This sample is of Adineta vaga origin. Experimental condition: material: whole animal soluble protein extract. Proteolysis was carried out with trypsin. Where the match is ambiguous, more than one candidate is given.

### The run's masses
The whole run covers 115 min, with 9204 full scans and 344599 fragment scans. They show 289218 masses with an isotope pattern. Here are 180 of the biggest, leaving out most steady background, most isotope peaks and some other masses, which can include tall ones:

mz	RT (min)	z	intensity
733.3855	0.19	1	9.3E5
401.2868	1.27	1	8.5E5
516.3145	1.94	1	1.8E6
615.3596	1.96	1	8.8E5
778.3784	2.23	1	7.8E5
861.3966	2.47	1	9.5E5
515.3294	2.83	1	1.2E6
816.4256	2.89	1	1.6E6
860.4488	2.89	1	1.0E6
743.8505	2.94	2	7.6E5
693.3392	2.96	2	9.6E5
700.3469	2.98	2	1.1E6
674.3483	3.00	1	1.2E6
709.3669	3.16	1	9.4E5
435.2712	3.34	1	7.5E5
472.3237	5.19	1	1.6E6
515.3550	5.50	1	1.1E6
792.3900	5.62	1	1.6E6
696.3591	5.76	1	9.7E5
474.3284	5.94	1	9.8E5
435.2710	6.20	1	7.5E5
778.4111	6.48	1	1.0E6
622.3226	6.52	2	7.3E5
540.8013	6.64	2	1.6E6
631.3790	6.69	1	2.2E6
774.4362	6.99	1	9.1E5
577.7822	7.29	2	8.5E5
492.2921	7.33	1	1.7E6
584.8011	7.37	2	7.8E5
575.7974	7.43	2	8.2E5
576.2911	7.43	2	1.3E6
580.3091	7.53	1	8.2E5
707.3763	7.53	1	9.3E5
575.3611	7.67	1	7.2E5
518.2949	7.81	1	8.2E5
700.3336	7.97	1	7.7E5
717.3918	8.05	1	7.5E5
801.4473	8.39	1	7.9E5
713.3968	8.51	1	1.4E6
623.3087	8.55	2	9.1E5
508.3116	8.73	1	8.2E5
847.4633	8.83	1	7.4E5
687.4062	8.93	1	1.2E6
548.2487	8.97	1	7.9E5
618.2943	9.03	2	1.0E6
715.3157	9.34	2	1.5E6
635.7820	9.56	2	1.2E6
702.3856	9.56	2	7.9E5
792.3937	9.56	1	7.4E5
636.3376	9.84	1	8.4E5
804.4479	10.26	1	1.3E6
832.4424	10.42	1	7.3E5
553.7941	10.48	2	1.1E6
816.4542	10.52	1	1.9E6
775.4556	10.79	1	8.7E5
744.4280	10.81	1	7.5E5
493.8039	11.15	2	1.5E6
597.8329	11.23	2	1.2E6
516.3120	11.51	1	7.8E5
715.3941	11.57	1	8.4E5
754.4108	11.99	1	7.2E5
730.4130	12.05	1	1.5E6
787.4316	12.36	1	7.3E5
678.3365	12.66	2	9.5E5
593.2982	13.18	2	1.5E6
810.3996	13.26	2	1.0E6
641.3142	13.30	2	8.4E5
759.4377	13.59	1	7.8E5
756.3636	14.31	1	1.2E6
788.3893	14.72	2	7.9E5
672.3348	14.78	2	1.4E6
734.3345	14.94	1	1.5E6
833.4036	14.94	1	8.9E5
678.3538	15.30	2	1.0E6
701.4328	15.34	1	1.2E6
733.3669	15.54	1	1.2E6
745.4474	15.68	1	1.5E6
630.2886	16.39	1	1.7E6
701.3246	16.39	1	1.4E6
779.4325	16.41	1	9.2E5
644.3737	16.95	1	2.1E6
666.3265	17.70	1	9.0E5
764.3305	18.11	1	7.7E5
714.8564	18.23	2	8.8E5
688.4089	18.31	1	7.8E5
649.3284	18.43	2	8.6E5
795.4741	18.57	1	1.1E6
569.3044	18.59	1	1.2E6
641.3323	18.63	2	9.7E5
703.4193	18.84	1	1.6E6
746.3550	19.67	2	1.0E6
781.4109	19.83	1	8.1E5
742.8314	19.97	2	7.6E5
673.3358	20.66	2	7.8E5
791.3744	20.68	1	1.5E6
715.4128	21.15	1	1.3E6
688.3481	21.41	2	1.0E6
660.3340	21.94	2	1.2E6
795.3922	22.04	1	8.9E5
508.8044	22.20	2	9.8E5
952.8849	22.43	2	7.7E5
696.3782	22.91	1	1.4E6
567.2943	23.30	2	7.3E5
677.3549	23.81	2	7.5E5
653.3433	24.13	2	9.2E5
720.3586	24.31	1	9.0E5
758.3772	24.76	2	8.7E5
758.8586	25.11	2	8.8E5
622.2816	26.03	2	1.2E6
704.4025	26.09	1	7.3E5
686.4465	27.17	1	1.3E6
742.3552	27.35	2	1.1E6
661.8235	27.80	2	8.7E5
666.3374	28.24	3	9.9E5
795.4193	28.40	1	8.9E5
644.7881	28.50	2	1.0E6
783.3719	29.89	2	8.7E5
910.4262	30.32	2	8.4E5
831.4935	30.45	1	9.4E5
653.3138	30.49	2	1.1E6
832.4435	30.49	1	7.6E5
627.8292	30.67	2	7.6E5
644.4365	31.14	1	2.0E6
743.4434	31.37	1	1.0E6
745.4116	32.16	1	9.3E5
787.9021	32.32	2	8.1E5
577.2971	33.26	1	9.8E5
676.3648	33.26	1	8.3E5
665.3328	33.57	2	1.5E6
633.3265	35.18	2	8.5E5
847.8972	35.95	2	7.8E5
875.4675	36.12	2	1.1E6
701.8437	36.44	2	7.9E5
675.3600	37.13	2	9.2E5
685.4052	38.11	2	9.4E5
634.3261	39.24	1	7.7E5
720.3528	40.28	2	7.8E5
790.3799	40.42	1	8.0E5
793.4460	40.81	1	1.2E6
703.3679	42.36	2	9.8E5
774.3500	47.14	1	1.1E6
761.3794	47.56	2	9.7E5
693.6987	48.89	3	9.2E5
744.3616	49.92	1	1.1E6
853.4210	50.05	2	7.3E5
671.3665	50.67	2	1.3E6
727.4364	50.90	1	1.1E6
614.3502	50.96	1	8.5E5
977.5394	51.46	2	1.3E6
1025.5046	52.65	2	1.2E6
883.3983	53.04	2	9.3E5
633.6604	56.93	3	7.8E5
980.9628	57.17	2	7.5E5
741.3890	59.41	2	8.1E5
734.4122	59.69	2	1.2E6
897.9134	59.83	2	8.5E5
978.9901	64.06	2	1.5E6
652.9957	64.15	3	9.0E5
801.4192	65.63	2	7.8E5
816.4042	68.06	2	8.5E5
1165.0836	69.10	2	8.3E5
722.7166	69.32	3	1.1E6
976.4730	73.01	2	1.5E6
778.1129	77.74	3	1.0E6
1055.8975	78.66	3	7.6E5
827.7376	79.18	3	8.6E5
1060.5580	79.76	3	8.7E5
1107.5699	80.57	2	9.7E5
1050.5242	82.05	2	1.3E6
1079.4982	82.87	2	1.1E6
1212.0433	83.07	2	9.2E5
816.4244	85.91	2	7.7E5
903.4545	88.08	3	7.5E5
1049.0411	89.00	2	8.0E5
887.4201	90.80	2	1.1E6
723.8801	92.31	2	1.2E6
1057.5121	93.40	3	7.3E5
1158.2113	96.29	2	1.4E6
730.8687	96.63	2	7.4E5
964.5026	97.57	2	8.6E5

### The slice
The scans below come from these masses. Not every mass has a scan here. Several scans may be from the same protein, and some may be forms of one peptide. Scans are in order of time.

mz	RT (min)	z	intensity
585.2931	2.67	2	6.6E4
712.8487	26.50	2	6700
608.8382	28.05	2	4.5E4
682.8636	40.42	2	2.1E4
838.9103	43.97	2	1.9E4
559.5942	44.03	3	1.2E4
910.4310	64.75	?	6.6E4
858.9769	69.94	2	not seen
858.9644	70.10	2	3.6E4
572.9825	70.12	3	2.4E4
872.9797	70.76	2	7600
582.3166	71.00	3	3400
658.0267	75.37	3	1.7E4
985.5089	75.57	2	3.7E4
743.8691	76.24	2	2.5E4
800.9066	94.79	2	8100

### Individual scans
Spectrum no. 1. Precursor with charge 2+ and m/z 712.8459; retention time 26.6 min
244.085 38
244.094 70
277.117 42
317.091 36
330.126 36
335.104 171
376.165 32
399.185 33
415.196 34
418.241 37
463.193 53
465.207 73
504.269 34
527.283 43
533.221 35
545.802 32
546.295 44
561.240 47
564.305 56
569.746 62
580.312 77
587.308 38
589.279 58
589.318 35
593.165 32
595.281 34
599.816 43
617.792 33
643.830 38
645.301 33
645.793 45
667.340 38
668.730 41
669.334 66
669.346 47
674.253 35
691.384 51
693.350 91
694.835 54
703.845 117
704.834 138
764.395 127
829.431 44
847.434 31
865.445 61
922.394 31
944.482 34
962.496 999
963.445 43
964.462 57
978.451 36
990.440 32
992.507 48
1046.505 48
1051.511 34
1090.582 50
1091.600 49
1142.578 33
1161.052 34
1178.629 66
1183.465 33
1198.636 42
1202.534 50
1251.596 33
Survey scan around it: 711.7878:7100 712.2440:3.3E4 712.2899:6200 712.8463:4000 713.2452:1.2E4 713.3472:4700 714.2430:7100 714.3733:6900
Likeliest peptide: SC(+57.02)SKPTAEEFLR
P(correct): 99%
Labelled peaks: 962.496 -> y8 | 335.104 -> b3 | 764.395 -> y6 | 703.845 -> precursor-H2O^2+ | 693.350 -> y5 | 580.312 -> y10-H2O^2+ | 669.334 -> y11^2+ | 865.445 -> y7 | 564.305 -> y4 | 463.193 -> b4 | 1090.582 -> y9 | 546.295 -> y4-H2O | 277.117 -> int(EF) | 418.241 -> y3-NH3 | 317.091 -> b3-H2O | 589.318 -> y10^2+ | 944.482 -> y8-H2O | 399.185 -> int(PTAE) | 376.165 -> int(C(+57.02)SK) | 545.802 -> y9^2+ | 847.434 -> y7-H2O

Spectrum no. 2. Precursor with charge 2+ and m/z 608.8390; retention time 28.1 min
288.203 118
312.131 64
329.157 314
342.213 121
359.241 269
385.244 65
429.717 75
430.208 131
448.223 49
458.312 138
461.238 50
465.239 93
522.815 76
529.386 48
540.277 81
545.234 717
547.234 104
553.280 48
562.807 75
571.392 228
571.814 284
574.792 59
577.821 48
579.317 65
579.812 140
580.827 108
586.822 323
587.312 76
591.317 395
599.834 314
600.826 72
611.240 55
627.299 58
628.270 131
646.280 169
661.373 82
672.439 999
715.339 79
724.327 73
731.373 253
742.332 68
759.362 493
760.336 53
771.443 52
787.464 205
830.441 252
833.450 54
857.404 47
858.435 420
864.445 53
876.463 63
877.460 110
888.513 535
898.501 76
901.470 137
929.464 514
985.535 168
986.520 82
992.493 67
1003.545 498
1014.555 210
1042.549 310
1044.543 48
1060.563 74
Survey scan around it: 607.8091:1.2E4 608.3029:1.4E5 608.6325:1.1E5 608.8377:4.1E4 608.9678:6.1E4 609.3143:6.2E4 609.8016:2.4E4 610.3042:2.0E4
Likeliest peptide: GRDTDTLVAIR
P(correct): 99%
Labelled peaks: 672.439 -> y6 | 545.234 -> b5 | 888.513 -> y8 | 929.464 -> b9 | 1003.545 -> y9 | 759.362 -> b7 | 858.435 -> b8 | 329.157 -> b3 | 599.834 -> precursor-H2O^2+ | 1042.549 -> b10 | 571.814 -> y10-NH3^2+ | 359.241 -> y3 | 731.373 -> a7 | 830.441 -> a8 | 571.392 -> y5 | 1014.555 -> a10 | 787.464 -> y7 | 646.280 -> b6 | 985.535 -> y9-H2O | 458.312 -> y4 | 901.470 -> a9 | 430.208 -> b4 | 628.270 -> b6-H2O | 342.213 -> y3-NH3 | 288.203 -> y2 | 465.239 -> b9^2+ | 986.520 -> y9-NH3 | 429.717 -> b8^2+ | 742.332 -> b7-NH3 | 385.244 -> int(TLVA) | 312.131 -> b3-NH3

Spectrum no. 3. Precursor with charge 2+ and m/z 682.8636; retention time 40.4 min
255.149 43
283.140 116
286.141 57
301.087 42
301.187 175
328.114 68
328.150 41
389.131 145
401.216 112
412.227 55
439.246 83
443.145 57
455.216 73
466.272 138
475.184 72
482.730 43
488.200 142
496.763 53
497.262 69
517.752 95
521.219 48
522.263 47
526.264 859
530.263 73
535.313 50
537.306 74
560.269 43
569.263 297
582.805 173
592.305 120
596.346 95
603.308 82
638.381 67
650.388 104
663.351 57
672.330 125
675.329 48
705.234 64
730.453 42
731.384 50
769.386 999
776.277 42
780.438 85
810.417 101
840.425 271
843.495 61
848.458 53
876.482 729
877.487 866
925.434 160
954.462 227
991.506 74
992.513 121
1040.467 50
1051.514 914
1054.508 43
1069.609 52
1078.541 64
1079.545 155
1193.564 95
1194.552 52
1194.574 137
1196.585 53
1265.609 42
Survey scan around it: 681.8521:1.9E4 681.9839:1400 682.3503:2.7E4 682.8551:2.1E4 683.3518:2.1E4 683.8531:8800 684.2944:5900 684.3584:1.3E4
Likeliest peptide: SIIPNAPGAE(+14.02)PER
P(correct): 65%
Labelled peaks: 769.386 -> y7 | 1051.514 -> y10 | 526.264 -> y10^2+ | 840.425 -> y8 | 954.462 -> y9 | 582.805 -> y11^2+ | 672.330 -> y6 | 283.140 -> int(PNA) | 401.216 -> y3 | 517.752 -> y10-NH3^2+ | 596.346 -> b6

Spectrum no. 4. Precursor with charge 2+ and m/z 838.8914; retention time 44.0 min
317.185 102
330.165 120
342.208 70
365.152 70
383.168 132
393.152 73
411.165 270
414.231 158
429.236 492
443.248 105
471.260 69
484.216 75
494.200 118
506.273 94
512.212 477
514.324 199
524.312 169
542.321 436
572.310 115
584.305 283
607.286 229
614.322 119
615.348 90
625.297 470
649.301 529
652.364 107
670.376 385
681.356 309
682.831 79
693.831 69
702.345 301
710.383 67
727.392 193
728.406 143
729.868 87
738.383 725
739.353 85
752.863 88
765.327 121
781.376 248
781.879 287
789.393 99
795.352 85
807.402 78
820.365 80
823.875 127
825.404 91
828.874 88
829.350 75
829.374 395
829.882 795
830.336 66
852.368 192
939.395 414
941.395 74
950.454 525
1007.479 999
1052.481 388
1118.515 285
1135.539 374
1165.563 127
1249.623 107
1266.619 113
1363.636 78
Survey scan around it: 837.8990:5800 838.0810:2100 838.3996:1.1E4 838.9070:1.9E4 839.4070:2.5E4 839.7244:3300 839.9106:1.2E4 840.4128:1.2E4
Likeliest peptide: DGTHTIISGC(+57.02)ESPFR
P(correct): 99%
Labelled peaks: 829.882 -> precursor-H2O^2+ | 738.383 -> b7 | 512.212 -> b5 | 625.297 -> b6 | 939.395 -> y8 | 1052.481 -> y9 | 702.345 -> y12^2+ | 781.879 -> y14^2+ isotope | 411.165 -> b4 | 781.376 -> y14^2+ | 607.286 -> b6-H2O | 852.368 -> y7 | 383.168 -> a4 | 1165.563 -> y10 | 494.200 -> b5-H2O | 1266.619 -> y11 | 506.273 -> y4 | 825.404 -> b8 | 752.863 -> y13^2+ | 795.352 -> y6 | 807.402 -> b8-H2O | 484.216 -> a5 | 393.152 -> b4-H2O | 693.831 -> y12-NH3^2+ | 710.383 -> a7

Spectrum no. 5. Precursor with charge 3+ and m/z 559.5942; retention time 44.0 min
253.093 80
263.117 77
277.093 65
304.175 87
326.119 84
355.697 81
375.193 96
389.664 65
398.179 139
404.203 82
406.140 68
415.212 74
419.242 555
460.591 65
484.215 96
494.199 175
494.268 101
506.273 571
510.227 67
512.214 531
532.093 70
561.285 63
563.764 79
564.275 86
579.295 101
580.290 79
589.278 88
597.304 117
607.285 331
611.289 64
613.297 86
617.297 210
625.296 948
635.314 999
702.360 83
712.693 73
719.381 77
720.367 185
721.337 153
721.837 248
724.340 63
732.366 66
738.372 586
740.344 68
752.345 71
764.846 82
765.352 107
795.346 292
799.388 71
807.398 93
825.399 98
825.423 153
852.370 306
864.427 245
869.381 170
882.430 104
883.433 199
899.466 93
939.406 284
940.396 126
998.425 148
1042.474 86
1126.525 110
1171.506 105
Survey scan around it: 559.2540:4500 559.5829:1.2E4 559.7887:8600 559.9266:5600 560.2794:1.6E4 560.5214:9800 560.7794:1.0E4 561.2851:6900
The same neutral mass as scan 4, at another charge and at about the same time. Shared peaks include that scan's b5, b6, b7, b8, y4, y6, y7 and y8.
Likeliest peptide: DGTHTIISGC(+57.02)ESPFR
P(correct): 99%
Labelled peaks: 635.314 -> y5 | 625.296 -> b6 | 738.372 -> b7 | 506.273 -> y4 | 419.242 -> y3 | 512.214 -> b5 | 607.285 -> b6-H2O | 852.370 -> y7 | 795.346 -> y6 | 939.406 -> y8 | 864.427 -> b9-H2O | 617.297 -> y5-H2O | 720.367 -> b7-H2O | 494.199 -> b5-H2O | 398.179 -> y6^2+ | 597.304 -> a6 | 1171.506 -> b11 | 882.430 -> b9 | 825.399 -> b8 | 484.215 -> a5 | 807.398 -> b8-H2O | 304.175 -> y2-H2O | 1042.474 -> b10 | 404.203 -> b8-H2O^2+ | 389.664 -> y6-NH3^2+

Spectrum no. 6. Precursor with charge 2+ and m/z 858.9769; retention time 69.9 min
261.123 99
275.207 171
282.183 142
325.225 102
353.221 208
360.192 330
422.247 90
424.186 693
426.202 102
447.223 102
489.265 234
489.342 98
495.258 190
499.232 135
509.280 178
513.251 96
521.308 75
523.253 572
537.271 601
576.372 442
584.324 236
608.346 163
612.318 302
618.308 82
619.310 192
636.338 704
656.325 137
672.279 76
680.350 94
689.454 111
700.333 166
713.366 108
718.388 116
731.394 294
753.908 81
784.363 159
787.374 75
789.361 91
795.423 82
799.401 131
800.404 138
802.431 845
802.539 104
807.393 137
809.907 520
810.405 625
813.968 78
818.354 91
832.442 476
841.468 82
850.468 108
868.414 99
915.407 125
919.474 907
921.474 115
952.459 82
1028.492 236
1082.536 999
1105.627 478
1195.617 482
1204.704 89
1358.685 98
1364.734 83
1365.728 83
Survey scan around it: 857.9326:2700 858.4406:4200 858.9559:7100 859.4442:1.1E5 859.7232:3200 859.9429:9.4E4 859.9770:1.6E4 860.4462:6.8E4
Likeliest peptide: LPAAC(+57.02)VGDMIISTIKK
P(correct): 99%
Labelled peaks: 802.431 -> y15^2+ | 1105.627 -> y10 | 576.372 -> y5 | 612.318 -> b6 | 1028.492 -> b10 | 584.324 -> a6 | 353.221 -> b4 | 275.207 -> y2 | 784.363 -> b8 | 282.183 -> b3 | 499.232 -> int(PAAC(+57.02)V) | 915.407 -> b9 | 718.388 -> y13^2+ | 689.454 -> y6 | 850.468 -> precursor-NH3^2+ | 802.539 -> y7 | 325.225 -> a4 | 489.342 -> y4 | 513.251 -> b5 | 1204.704 -> y11 | 1365.728 -> y12 isotope | 1364.734 -> y12 | 753.908 -> y14^2+

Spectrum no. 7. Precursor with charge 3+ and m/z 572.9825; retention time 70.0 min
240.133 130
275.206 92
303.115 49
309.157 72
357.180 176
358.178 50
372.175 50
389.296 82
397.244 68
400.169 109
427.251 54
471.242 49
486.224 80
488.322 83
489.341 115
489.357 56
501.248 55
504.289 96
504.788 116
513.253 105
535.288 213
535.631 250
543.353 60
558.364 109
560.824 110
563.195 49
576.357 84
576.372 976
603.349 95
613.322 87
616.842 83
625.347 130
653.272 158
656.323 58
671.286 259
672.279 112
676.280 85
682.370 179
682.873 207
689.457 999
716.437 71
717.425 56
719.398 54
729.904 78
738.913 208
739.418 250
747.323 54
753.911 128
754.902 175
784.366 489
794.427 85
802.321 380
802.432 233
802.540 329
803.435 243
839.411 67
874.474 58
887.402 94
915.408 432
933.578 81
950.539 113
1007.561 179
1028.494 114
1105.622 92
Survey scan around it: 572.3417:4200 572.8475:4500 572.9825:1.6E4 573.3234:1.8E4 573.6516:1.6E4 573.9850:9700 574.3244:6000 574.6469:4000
Same neutral mass as scan 6, at another charge and at about the same time. Recurring here: that scan's y2, y4, y5, y6, y7, y10, y14^2+ and y15^2+.
Likeliest peptide: LPAAC(+57.02)VGDMIISTIKK
P(correct): 99%
Labelled peaks: 689.457 -> y6 | 576.372 -> y5 | 784.366 -> b8 | 915.408 -> b9 | 802.540 -> y7 | 802.432 -> y15^2+ | 535.288 -> y15^3+ | 682.873 -> y12^2+ | 240.133 -> int(PAA) | 753.911 -> y14^2+ | 489.341 -> y4 | 1028.494 -> b10 | 558.364 -> y5-H2O | 513.253 -> b5 | 275.206 -> y2 | 1105.622 -> y10 | 933.578 -> y8 | 303.115 -> int(AAC(+57.02))
Another precursor seems to contribute: IELNEIGPHIDLTVR/3 at m/z 573.65, with 488.322 -> y4 | 603.349 -> y5 | 950.539 -> y8 | 1007.561 -> y9

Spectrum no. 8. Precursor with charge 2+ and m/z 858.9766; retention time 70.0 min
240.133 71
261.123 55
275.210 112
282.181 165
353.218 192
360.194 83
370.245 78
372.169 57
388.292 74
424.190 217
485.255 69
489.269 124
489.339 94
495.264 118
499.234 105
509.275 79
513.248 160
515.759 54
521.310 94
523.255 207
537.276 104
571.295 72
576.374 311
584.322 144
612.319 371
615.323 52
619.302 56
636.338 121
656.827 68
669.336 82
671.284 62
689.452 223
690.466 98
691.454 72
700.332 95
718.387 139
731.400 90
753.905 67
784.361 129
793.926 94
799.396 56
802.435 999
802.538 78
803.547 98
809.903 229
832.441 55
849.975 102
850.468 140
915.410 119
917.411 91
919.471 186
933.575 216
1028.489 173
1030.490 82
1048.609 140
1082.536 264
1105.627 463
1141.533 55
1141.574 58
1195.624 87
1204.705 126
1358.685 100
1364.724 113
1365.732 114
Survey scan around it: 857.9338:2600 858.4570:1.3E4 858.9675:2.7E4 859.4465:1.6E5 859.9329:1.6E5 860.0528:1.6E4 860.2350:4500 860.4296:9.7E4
The same precursor as scan 6 and at about the same time. Recurring here: scan 6's y6, y7, y10, y11, y12, y13^2+, y14^2+ and y15^2+.
Likeliest peptide: LPAAC(+57.02)VGDMIISTIKK
P(correct): 99%
Labelled peaks: 802.435 -> y15^2+ | 1105.627 -> y10 | 612.319 -> b6 | 576.374 -> y5 | 689.452 -> y6 | 933.575 -> y8 | 353.218 -> b4 | 1028.489 -> b10 | 282.181 -> b3 | 513.248 -> b5 | 584.322 -> a6 | 850.468 -> precursor-NH3^2+ | 1048.609 -> y9 | 718.387 -> y13^2+ | 784.361 -> b8 | 1204.705 -> y11 | 915.410 -> b9 | 1365.732 -> y12 isotope | 1364.724 -> y12 | 275.210 -> y2 | 499.234 -> int(PAAC(+57.02)V) | 849.975 -> precursor-H2O^2+ | 489.339 -> y4 | 793.926 -> y15-NH3^2+ | 669.336 -> b7 | 802.538 -> y7 | 388.292 -> y3 | 240.133 -> int(PAA) | 485.255 -> a5 | 753.905 -> y14^2+ | 1141.574 -> b11

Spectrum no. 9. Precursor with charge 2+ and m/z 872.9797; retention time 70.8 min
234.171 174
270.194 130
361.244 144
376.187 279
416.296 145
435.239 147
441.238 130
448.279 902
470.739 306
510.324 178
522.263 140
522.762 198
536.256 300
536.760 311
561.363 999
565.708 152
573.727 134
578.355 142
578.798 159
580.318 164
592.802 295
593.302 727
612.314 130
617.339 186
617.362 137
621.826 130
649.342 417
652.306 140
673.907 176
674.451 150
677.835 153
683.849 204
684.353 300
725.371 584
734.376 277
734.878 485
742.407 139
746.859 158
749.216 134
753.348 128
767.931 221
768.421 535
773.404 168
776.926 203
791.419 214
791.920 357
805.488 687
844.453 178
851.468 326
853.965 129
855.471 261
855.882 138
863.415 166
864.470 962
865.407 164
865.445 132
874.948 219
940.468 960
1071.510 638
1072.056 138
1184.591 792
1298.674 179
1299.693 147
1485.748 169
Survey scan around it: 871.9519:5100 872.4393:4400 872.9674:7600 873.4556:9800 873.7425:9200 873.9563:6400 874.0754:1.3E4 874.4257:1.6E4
Likeliest peptide: RLPAAC(+57.02)VGDMIISTIK
P(correct): 99%
Labelled peaks: 561.363 -> y5 | 864.470 -> precursor-NH3^2+ | 940.468 -> b9 | 448.279 -> y4 | 1184.591 -> b11 | 805.488 -> y7 | 1071.510 -> b10 | 768.421 -> b7 | 734.878 -> b14-NH3^2+ | 649.342 -> b12^2+ | 791.920 -> b15-NH3^2+ isotope | 536.760 -> b10^2+ isotope | 470.739 -> b9^2+ | 536.256 -> b10^2+ | 684.353 -> b13-NH3^2+ | 592.802 -> b11^2+ | 734.376 -> b14-H2O^2+ | 791.419 -> b15-NH3^2+ | 683.849 -> b13-H2O^2+ | 1485.748 -> b14 | 674.451 -> y6 | 361.244 -> y3 | 270.194 -> b2

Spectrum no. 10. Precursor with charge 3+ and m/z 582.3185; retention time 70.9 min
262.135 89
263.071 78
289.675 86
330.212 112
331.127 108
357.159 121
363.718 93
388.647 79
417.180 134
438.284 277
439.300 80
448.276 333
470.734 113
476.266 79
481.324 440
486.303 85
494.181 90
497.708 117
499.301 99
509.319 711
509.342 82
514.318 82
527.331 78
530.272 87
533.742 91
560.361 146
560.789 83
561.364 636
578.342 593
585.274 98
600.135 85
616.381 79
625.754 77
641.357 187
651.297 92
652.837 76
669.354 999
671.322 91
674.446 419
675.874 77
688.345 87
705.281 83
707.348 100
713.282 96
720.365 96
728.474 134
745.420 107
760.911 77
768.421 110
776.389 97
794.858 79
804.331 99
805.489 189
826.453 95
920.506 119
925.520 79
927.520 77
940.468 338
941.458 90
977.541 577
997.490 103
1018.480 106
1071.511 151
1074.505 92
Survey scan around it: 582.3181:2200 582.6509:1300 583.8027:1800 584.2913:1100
The same neutral mass as scan 9, at another charge and at about the same time. The peaks in common include that scan's b7, b9, b9^2+, b10, y4, y5, y6 and y7.
Likeliest peptide: RLPAAC(+57.02)VGDMIISTIK
P(correct): 99%
Labelled peaks: 669.354 -> b6 | 509.319 -> b5 | 561.364 -> y5 | 977.541 -> y9 | 481.324 -> a5 | 674.446 -> y6 | 940.468 -> b9 | 448.276 -> y4 | 438.284 -> b4 | 805.489 -> y7 | 641.357 -> a6 | 1071.511 -> b10 | 417.180 -> int(GDMI) | 920.506 -> y8 | 470.734 -> b9^2+ | 768.421 -> b7

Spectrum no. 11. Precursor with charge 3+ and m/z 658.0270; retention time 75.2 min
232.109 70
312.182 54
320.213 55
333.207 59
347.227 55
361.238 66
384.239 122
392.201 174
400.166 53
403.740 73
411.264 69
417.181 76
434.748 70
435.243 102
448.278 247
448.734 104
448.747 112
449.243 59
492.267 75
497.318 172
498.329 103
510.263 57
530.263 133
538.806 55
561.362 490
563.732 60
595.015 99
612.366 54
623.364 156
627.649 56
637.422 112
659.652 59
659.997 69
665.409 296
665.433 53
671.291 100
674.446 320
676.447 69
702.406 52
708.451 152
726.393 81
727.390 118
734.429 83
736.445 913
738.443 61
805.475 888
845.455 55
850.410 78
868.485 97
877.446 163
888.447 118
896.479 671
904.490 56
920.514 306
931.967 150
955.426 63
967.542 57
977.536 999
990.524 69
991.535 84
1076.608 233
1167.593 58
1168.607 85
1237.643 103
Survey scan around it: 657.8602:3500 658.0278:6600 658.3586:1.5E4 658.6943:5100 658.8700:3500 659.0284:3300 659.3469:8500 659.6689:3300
Compared with scan 9, the neutral mass is about 227.11 Da heavier. The peaks in common include scan 9's y3, y4, y5, y6 and y7. Moved by the same mass: that scan's b2 to 497.318 (b4 here), b9 to 1167.593 (b11 here).
Likeliest peptide: LNRLPAAC(+57.02)VGDMIISTIK
P(correct): 99%
Labelled peaks: 977.536 -> y9 | 736.445 -> b7 | 805.475 -> y7 | 896.479 -> b8 | 561.362 -> y5 | 674.446 -> y6 | 920.514 -> y8 | 665.409 -> b6 | 448.278 -> y4 | 1076.608 -> y10 | 497.318 -> b4 | 708.451 -> a7 | 384.239 -> b3 | 448.747 -> b8^2+ | 868.485 -> a8 | 417.181 -> int(GDMI) | 361.238 -> y3 | 333.207 -> b6^2+ | 1167.593 -> b11 | 904.490 -> b17-H2O^2+ | 538.806 -> y10^2+ | 400.166 -> int(PAAC(+57.02))

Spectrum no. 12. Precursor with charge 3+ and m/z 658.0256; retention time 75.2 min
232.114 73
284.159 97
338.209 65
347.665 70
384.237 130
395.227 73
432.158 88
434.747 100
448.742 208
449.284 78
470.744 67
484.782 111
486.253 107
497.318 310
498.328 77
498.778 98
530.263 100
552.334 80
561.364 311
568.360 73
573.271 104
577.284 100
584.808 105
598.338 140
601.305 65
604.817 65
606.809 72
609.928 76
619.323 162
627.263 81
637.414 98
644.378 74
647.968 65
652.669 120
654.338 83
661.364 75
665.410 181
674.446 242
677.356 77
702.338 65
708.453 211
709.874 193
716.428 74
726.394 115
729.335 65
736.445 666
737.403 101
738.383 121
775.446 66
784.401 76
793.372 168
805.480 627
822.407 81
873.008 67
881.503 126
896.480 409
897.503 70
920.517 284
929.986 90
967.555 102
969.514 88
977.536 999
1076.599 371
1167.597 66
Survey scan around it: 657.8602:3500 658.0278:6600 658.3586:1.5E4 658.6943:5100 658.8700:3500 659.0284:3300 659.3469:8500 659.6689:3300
The same precursor as scan 11 and at about the same time. The peaks in common include scan 11's b8^2+, b11, y5, y6, y7, y8, y9 and y10.
Likeliest peptide: LNRLPAAC(+57.02)VGDMIISTIK
P(correct): 99%
Labelled peaks: 977.536 -> y9 | 736.445 -> b7 | 805.480 -> y7 | 896.480 -> b8 | 1076.599 -> y10 | 561.364 -> y5 | 497.318 -> b4 | 920.517 -> y8 | 674.446 -> y6 | 708.453 -> a7 | 448.742 -> b8^2+ | 665.410 -> b6 | 384.237 -> b3 | 738.383 -> y14^2+ | 637.414 -> a6 | 929.986 -> y17^2+ | 432.158 -> int(C(+57.02)VGD) | 654.338 -> y12^2+ | 1167.597 -> b11

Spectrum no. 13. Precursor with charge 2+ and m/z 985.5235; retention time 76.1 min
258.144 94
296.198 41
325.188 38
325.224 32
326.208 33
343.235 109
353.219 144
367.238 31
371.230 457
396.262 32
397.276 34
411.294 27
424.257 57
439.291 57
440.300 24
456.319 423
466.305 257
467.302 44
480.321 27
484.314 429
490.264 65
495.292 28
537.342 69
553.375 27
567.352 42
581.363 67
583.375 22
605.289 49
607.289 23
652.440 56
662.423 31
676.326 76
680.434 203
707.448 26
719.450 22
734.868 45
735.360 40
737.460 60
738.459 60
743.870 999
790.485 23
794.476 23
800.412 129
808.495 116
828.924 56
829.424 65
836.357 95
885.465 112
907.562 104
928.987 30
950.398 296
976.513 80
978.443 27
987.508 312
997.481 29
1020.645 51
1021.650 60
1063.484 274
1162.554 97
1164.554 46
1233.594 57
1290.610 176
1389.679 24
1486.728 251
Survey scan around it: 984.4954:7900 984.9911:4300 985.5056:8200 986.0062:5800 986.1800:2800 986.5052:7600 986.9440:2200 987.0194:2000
Likeliest peptide: ISLGLPVGAVINC(+57.02)ADNTGAK
P(correct): 99%
Labelled peaks: 743.870 -> y15^2+ | 371.230 -> b4 | 484.314 -> b5 | 456.319 -> a5 | 950.398 -> y9 | 1063.484 -> y10 | 466.305 -> b5-H2O | 1486.728 -> y15 | 680.434 -> b7 | 1290.610 -> y13 | 353.219 -> b4-H2O | 800.412 -> y16^2+ | 808.495 -> b9 | 885.465 -> y18^2+ | 343.235 -> a4 | 907.562 -> b10 | 1162.554 -> y11 | 836.357 -> y8 | 258.144 -> y3-NH3 | 976.513 -> precursor-H2O^2+ | 676.326 -> y7 | 537.342 -> int(PVGAVI) | 581.363 -> b6 | 490.264 -> y5 | 829.424 -> y17^2+ isotope | 1021.650 -> b11 isotope | 737.460 -> b8 | 1233.594 -> y12 | 424.257 -> int(PVGAV) | 652.440 -> a7 | 828.924 -> y17^2+ | 1020.645 -> b11 | 605.289 -> y6 | 734.868 -> y15-H2O^2+ | 296.198 -> b3-H2O | 735.360 -> y15-NH3^2+ | 325.188 -> int(PVGA) | 662.423 -> b7-H2O | 928.987 -> y19^2+ | 553.375 -> a6 | 1389.679 -> y14 | 790.485 -> b9-H2O | 719.450 -> b8-H2O

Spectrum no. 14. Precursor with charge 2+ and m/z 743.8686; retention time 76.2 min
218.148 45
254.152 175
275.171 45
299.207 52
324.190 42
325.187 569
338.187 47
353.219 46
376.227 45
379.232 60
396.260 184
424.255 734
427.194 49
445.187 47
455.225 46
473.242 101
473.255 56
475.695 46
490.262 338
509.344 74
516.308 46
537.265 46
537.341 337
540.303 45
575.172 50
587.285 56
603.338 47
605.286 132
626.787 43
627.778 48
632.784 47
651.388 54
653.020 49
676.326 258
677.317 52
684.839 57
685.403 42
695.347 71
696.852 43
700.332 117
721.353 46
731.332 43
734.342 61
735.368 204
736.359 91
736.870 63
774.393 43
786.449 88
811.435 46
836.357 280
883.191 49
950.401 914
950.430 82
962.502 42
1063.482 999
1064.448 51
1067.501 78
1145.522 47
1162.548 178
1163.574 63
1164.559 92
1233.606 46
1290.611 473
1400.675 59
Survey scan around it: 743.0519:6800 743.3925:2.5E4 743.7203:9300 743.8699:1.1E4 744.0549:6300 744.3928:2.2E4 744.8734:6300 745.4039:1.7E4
Compared with scan 13, the neutral mass is about 483.31 Da lighter. The peaks in common include that scan's y6, y7, y8, y9, y10, y11, y12 and y13. Shifted by that mass: that scan's b8 to 254.152 (b3 here), b9 to 325.187 (b4 here), b10 to 424.255 (b5 here), b11 to 537.341 (b6 here).
Likeliest peptide: PVGAVINC(+57.02)ADNTGAK
P(correct): 99%
Labelled peaks: 1063.482 -> y10 | 950.401 -> y9 | 424.255 -> b5 | 325.187 -> b4 | 1290.611 -> y13 | 490.262 -> y5 | 537.341 -> b6 | 836.357 -> y8 | 676.326 -> y7 | 735.368 -> precursor-NH3^2+ | 396.260 -> a5 | 1162.548 -> y11 | 254.152 -> b3 | 605.286 -> y6 | 473.242 -> y5-NH3 | 509.344 -> a6 | 695.347 -> y14^2+ | 587.285 -> y6-H2O | 651.388 -> b7 | 1145.522 -> y11-NH3 | 475.695 -> y9^2+ | 1233.606 -> y12 | 218.148 -> y2 | 275.171 -> y3

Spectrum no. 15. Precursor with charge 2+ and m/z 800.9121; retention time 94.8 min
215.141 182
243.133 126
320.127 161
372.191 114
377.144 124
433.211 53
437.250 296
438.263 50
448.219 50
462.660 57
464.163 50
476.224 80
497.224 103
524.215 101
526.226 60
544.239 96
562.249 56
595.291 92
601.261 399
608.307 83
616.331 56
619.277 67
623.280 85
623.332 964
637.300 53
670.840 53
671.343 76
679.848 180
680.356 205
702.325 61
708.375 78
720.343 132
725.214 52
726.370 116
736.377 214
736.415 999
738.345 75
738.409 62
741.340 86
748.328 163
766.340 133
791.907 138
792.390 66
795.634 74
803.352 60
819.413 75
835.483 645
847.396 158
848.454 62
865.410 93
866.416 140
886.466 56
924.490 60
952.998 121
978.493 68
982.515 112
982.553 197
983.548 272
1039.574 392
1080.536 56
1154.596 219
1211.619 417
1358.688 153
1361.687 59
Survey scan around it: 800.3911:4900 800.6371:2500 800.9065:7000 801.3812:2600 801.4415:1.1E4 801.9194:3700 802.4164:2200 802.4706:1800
Likeliest peptide: ELFGDGFVIWYVR
P(correct): 99%
Labelled peaks: 736.415 -> y5 | 623.332 -> y4 | 835.483 -> y6 | 1211.619 -> y10 | 601.261 -> b6-H2O | 1039.574 -> y8 | 437.250 -> y3 | 1154.596 -> y9 | 680.356 -> y11^2+ isotope | 982.553 -> y7 | 215.141 -> a2 | 679.848 -> y11^2+ | 748.328 -> b7-H2O | 320.127 -> int(FGD) | 847.396 -> b8-H2O | 1358.688 -> y11 | 791.907 -> precursor-H2O^2+ | 766.340 -> b7 | 243.133 -> b2 | 377.144 -> int(FGDG) | 372.191 -> b3-H2O | 544.239 -> b5-H2O | 865.410 -> b8 | 671.343 -> y11-NH3^2+ | 738.345 -> a7 | 978.493 -> b9 | 619.277 -> b6 | 792.390 -> precursor-NH3^2+ | 562.249 -> b5 | 433.211 -> int(LFGD) | 670.840 -> y11-H2O^2+

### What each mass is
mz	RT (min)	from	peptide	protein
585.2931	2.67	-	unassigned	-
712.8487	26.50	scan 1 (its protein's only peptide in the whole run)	SC(+57.02)SKPTAEEFLR	Tetrapyrrole biosynthesis uroporphyrinogen III synthase domain-containing protein (A0A813MUU5) (rests on one peptide)
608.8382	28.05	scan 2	GRDTDTLVAIR	L-type lectin-like domain-containing protein (A0A814DUG3)
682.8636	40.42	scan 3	SIIPNAPGAE(+14.02)PER (uncertain)	L-type lectin-like domain-containing protein (A0A814DUG3), if the peptide is right
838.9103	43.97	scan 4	DGTHTIISGC(+57.02)ESPFR	L-type lectin-like domain-containing protein (A0A814DUG3)
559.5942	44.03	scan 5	DGTHTIISGC(+57.02)ESPFR	L-type lectin-like domain-containing protein (A0A814DUG3)
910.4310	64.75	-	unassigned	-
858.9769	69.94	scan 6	LPAAC(+57.02)VGDMIISTIKK	Large ribosomal subunit protein uL14 (A0A814E9W6)
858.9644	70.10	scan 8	LPAAC(+57.02)VGDMIISTIKK	Large ribosomal subunit protein uL14 (A0A814E9W6)
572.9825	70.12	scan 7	LPAAC(+57.02)VGDMIISTIKK	Large ribosomal subunit protein uL14 (A0A814E9W6)
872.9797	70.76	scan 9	RLPAAC(+57.02)VGDMIISTIK	Large ribosomal subunit protein uL14 (A0A814E9W6)
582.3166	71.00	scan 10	RLPAAC(+57.02)VGDMIISTIK	Large ribosomal subunit protein uL14 (A0A814E9W6)
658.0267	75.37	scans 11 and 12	LNRLPAAC(+57.02)VGDMIISTIK	Large ribosomal subunit protein uL14 (A0A814E9W6)
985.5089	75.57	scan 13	ISLGLPVGAVINC(+57.02)ADNTGAK	Large ribosomal subunit protein uL14 (A0A814E9W6)
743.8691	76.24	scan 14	PVGAVINC(+57.02)ADNTGAK	Large ribosomal subunit protein uL14 (A0A814E9W6)
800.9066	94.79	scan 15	ELFGDGFVIWYVR	L-type lectin-like domain-containing protein (A0A814DUG3)

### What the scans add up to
- Scans 2, 4, 5 and 15: 3 peptides of L-type lectin-like domain-containing protein (EDS130_LOCUS12893, A0A814DUG3, Adineta ricciae). These scans cover residues 102-114 and 169-194 of its 326 residues. Scan 3 may belong here too.
- Scans 6, 7, 8, 9, 10, 11, 12, 13 and 14: 5 peptides of Large ribosomal subunit protein uL14 (EDS130_LOCUS13221, A0A814E9W6, Adineta ricciae). These scans cover residues 17-36 and 50-68 of its 141 residues.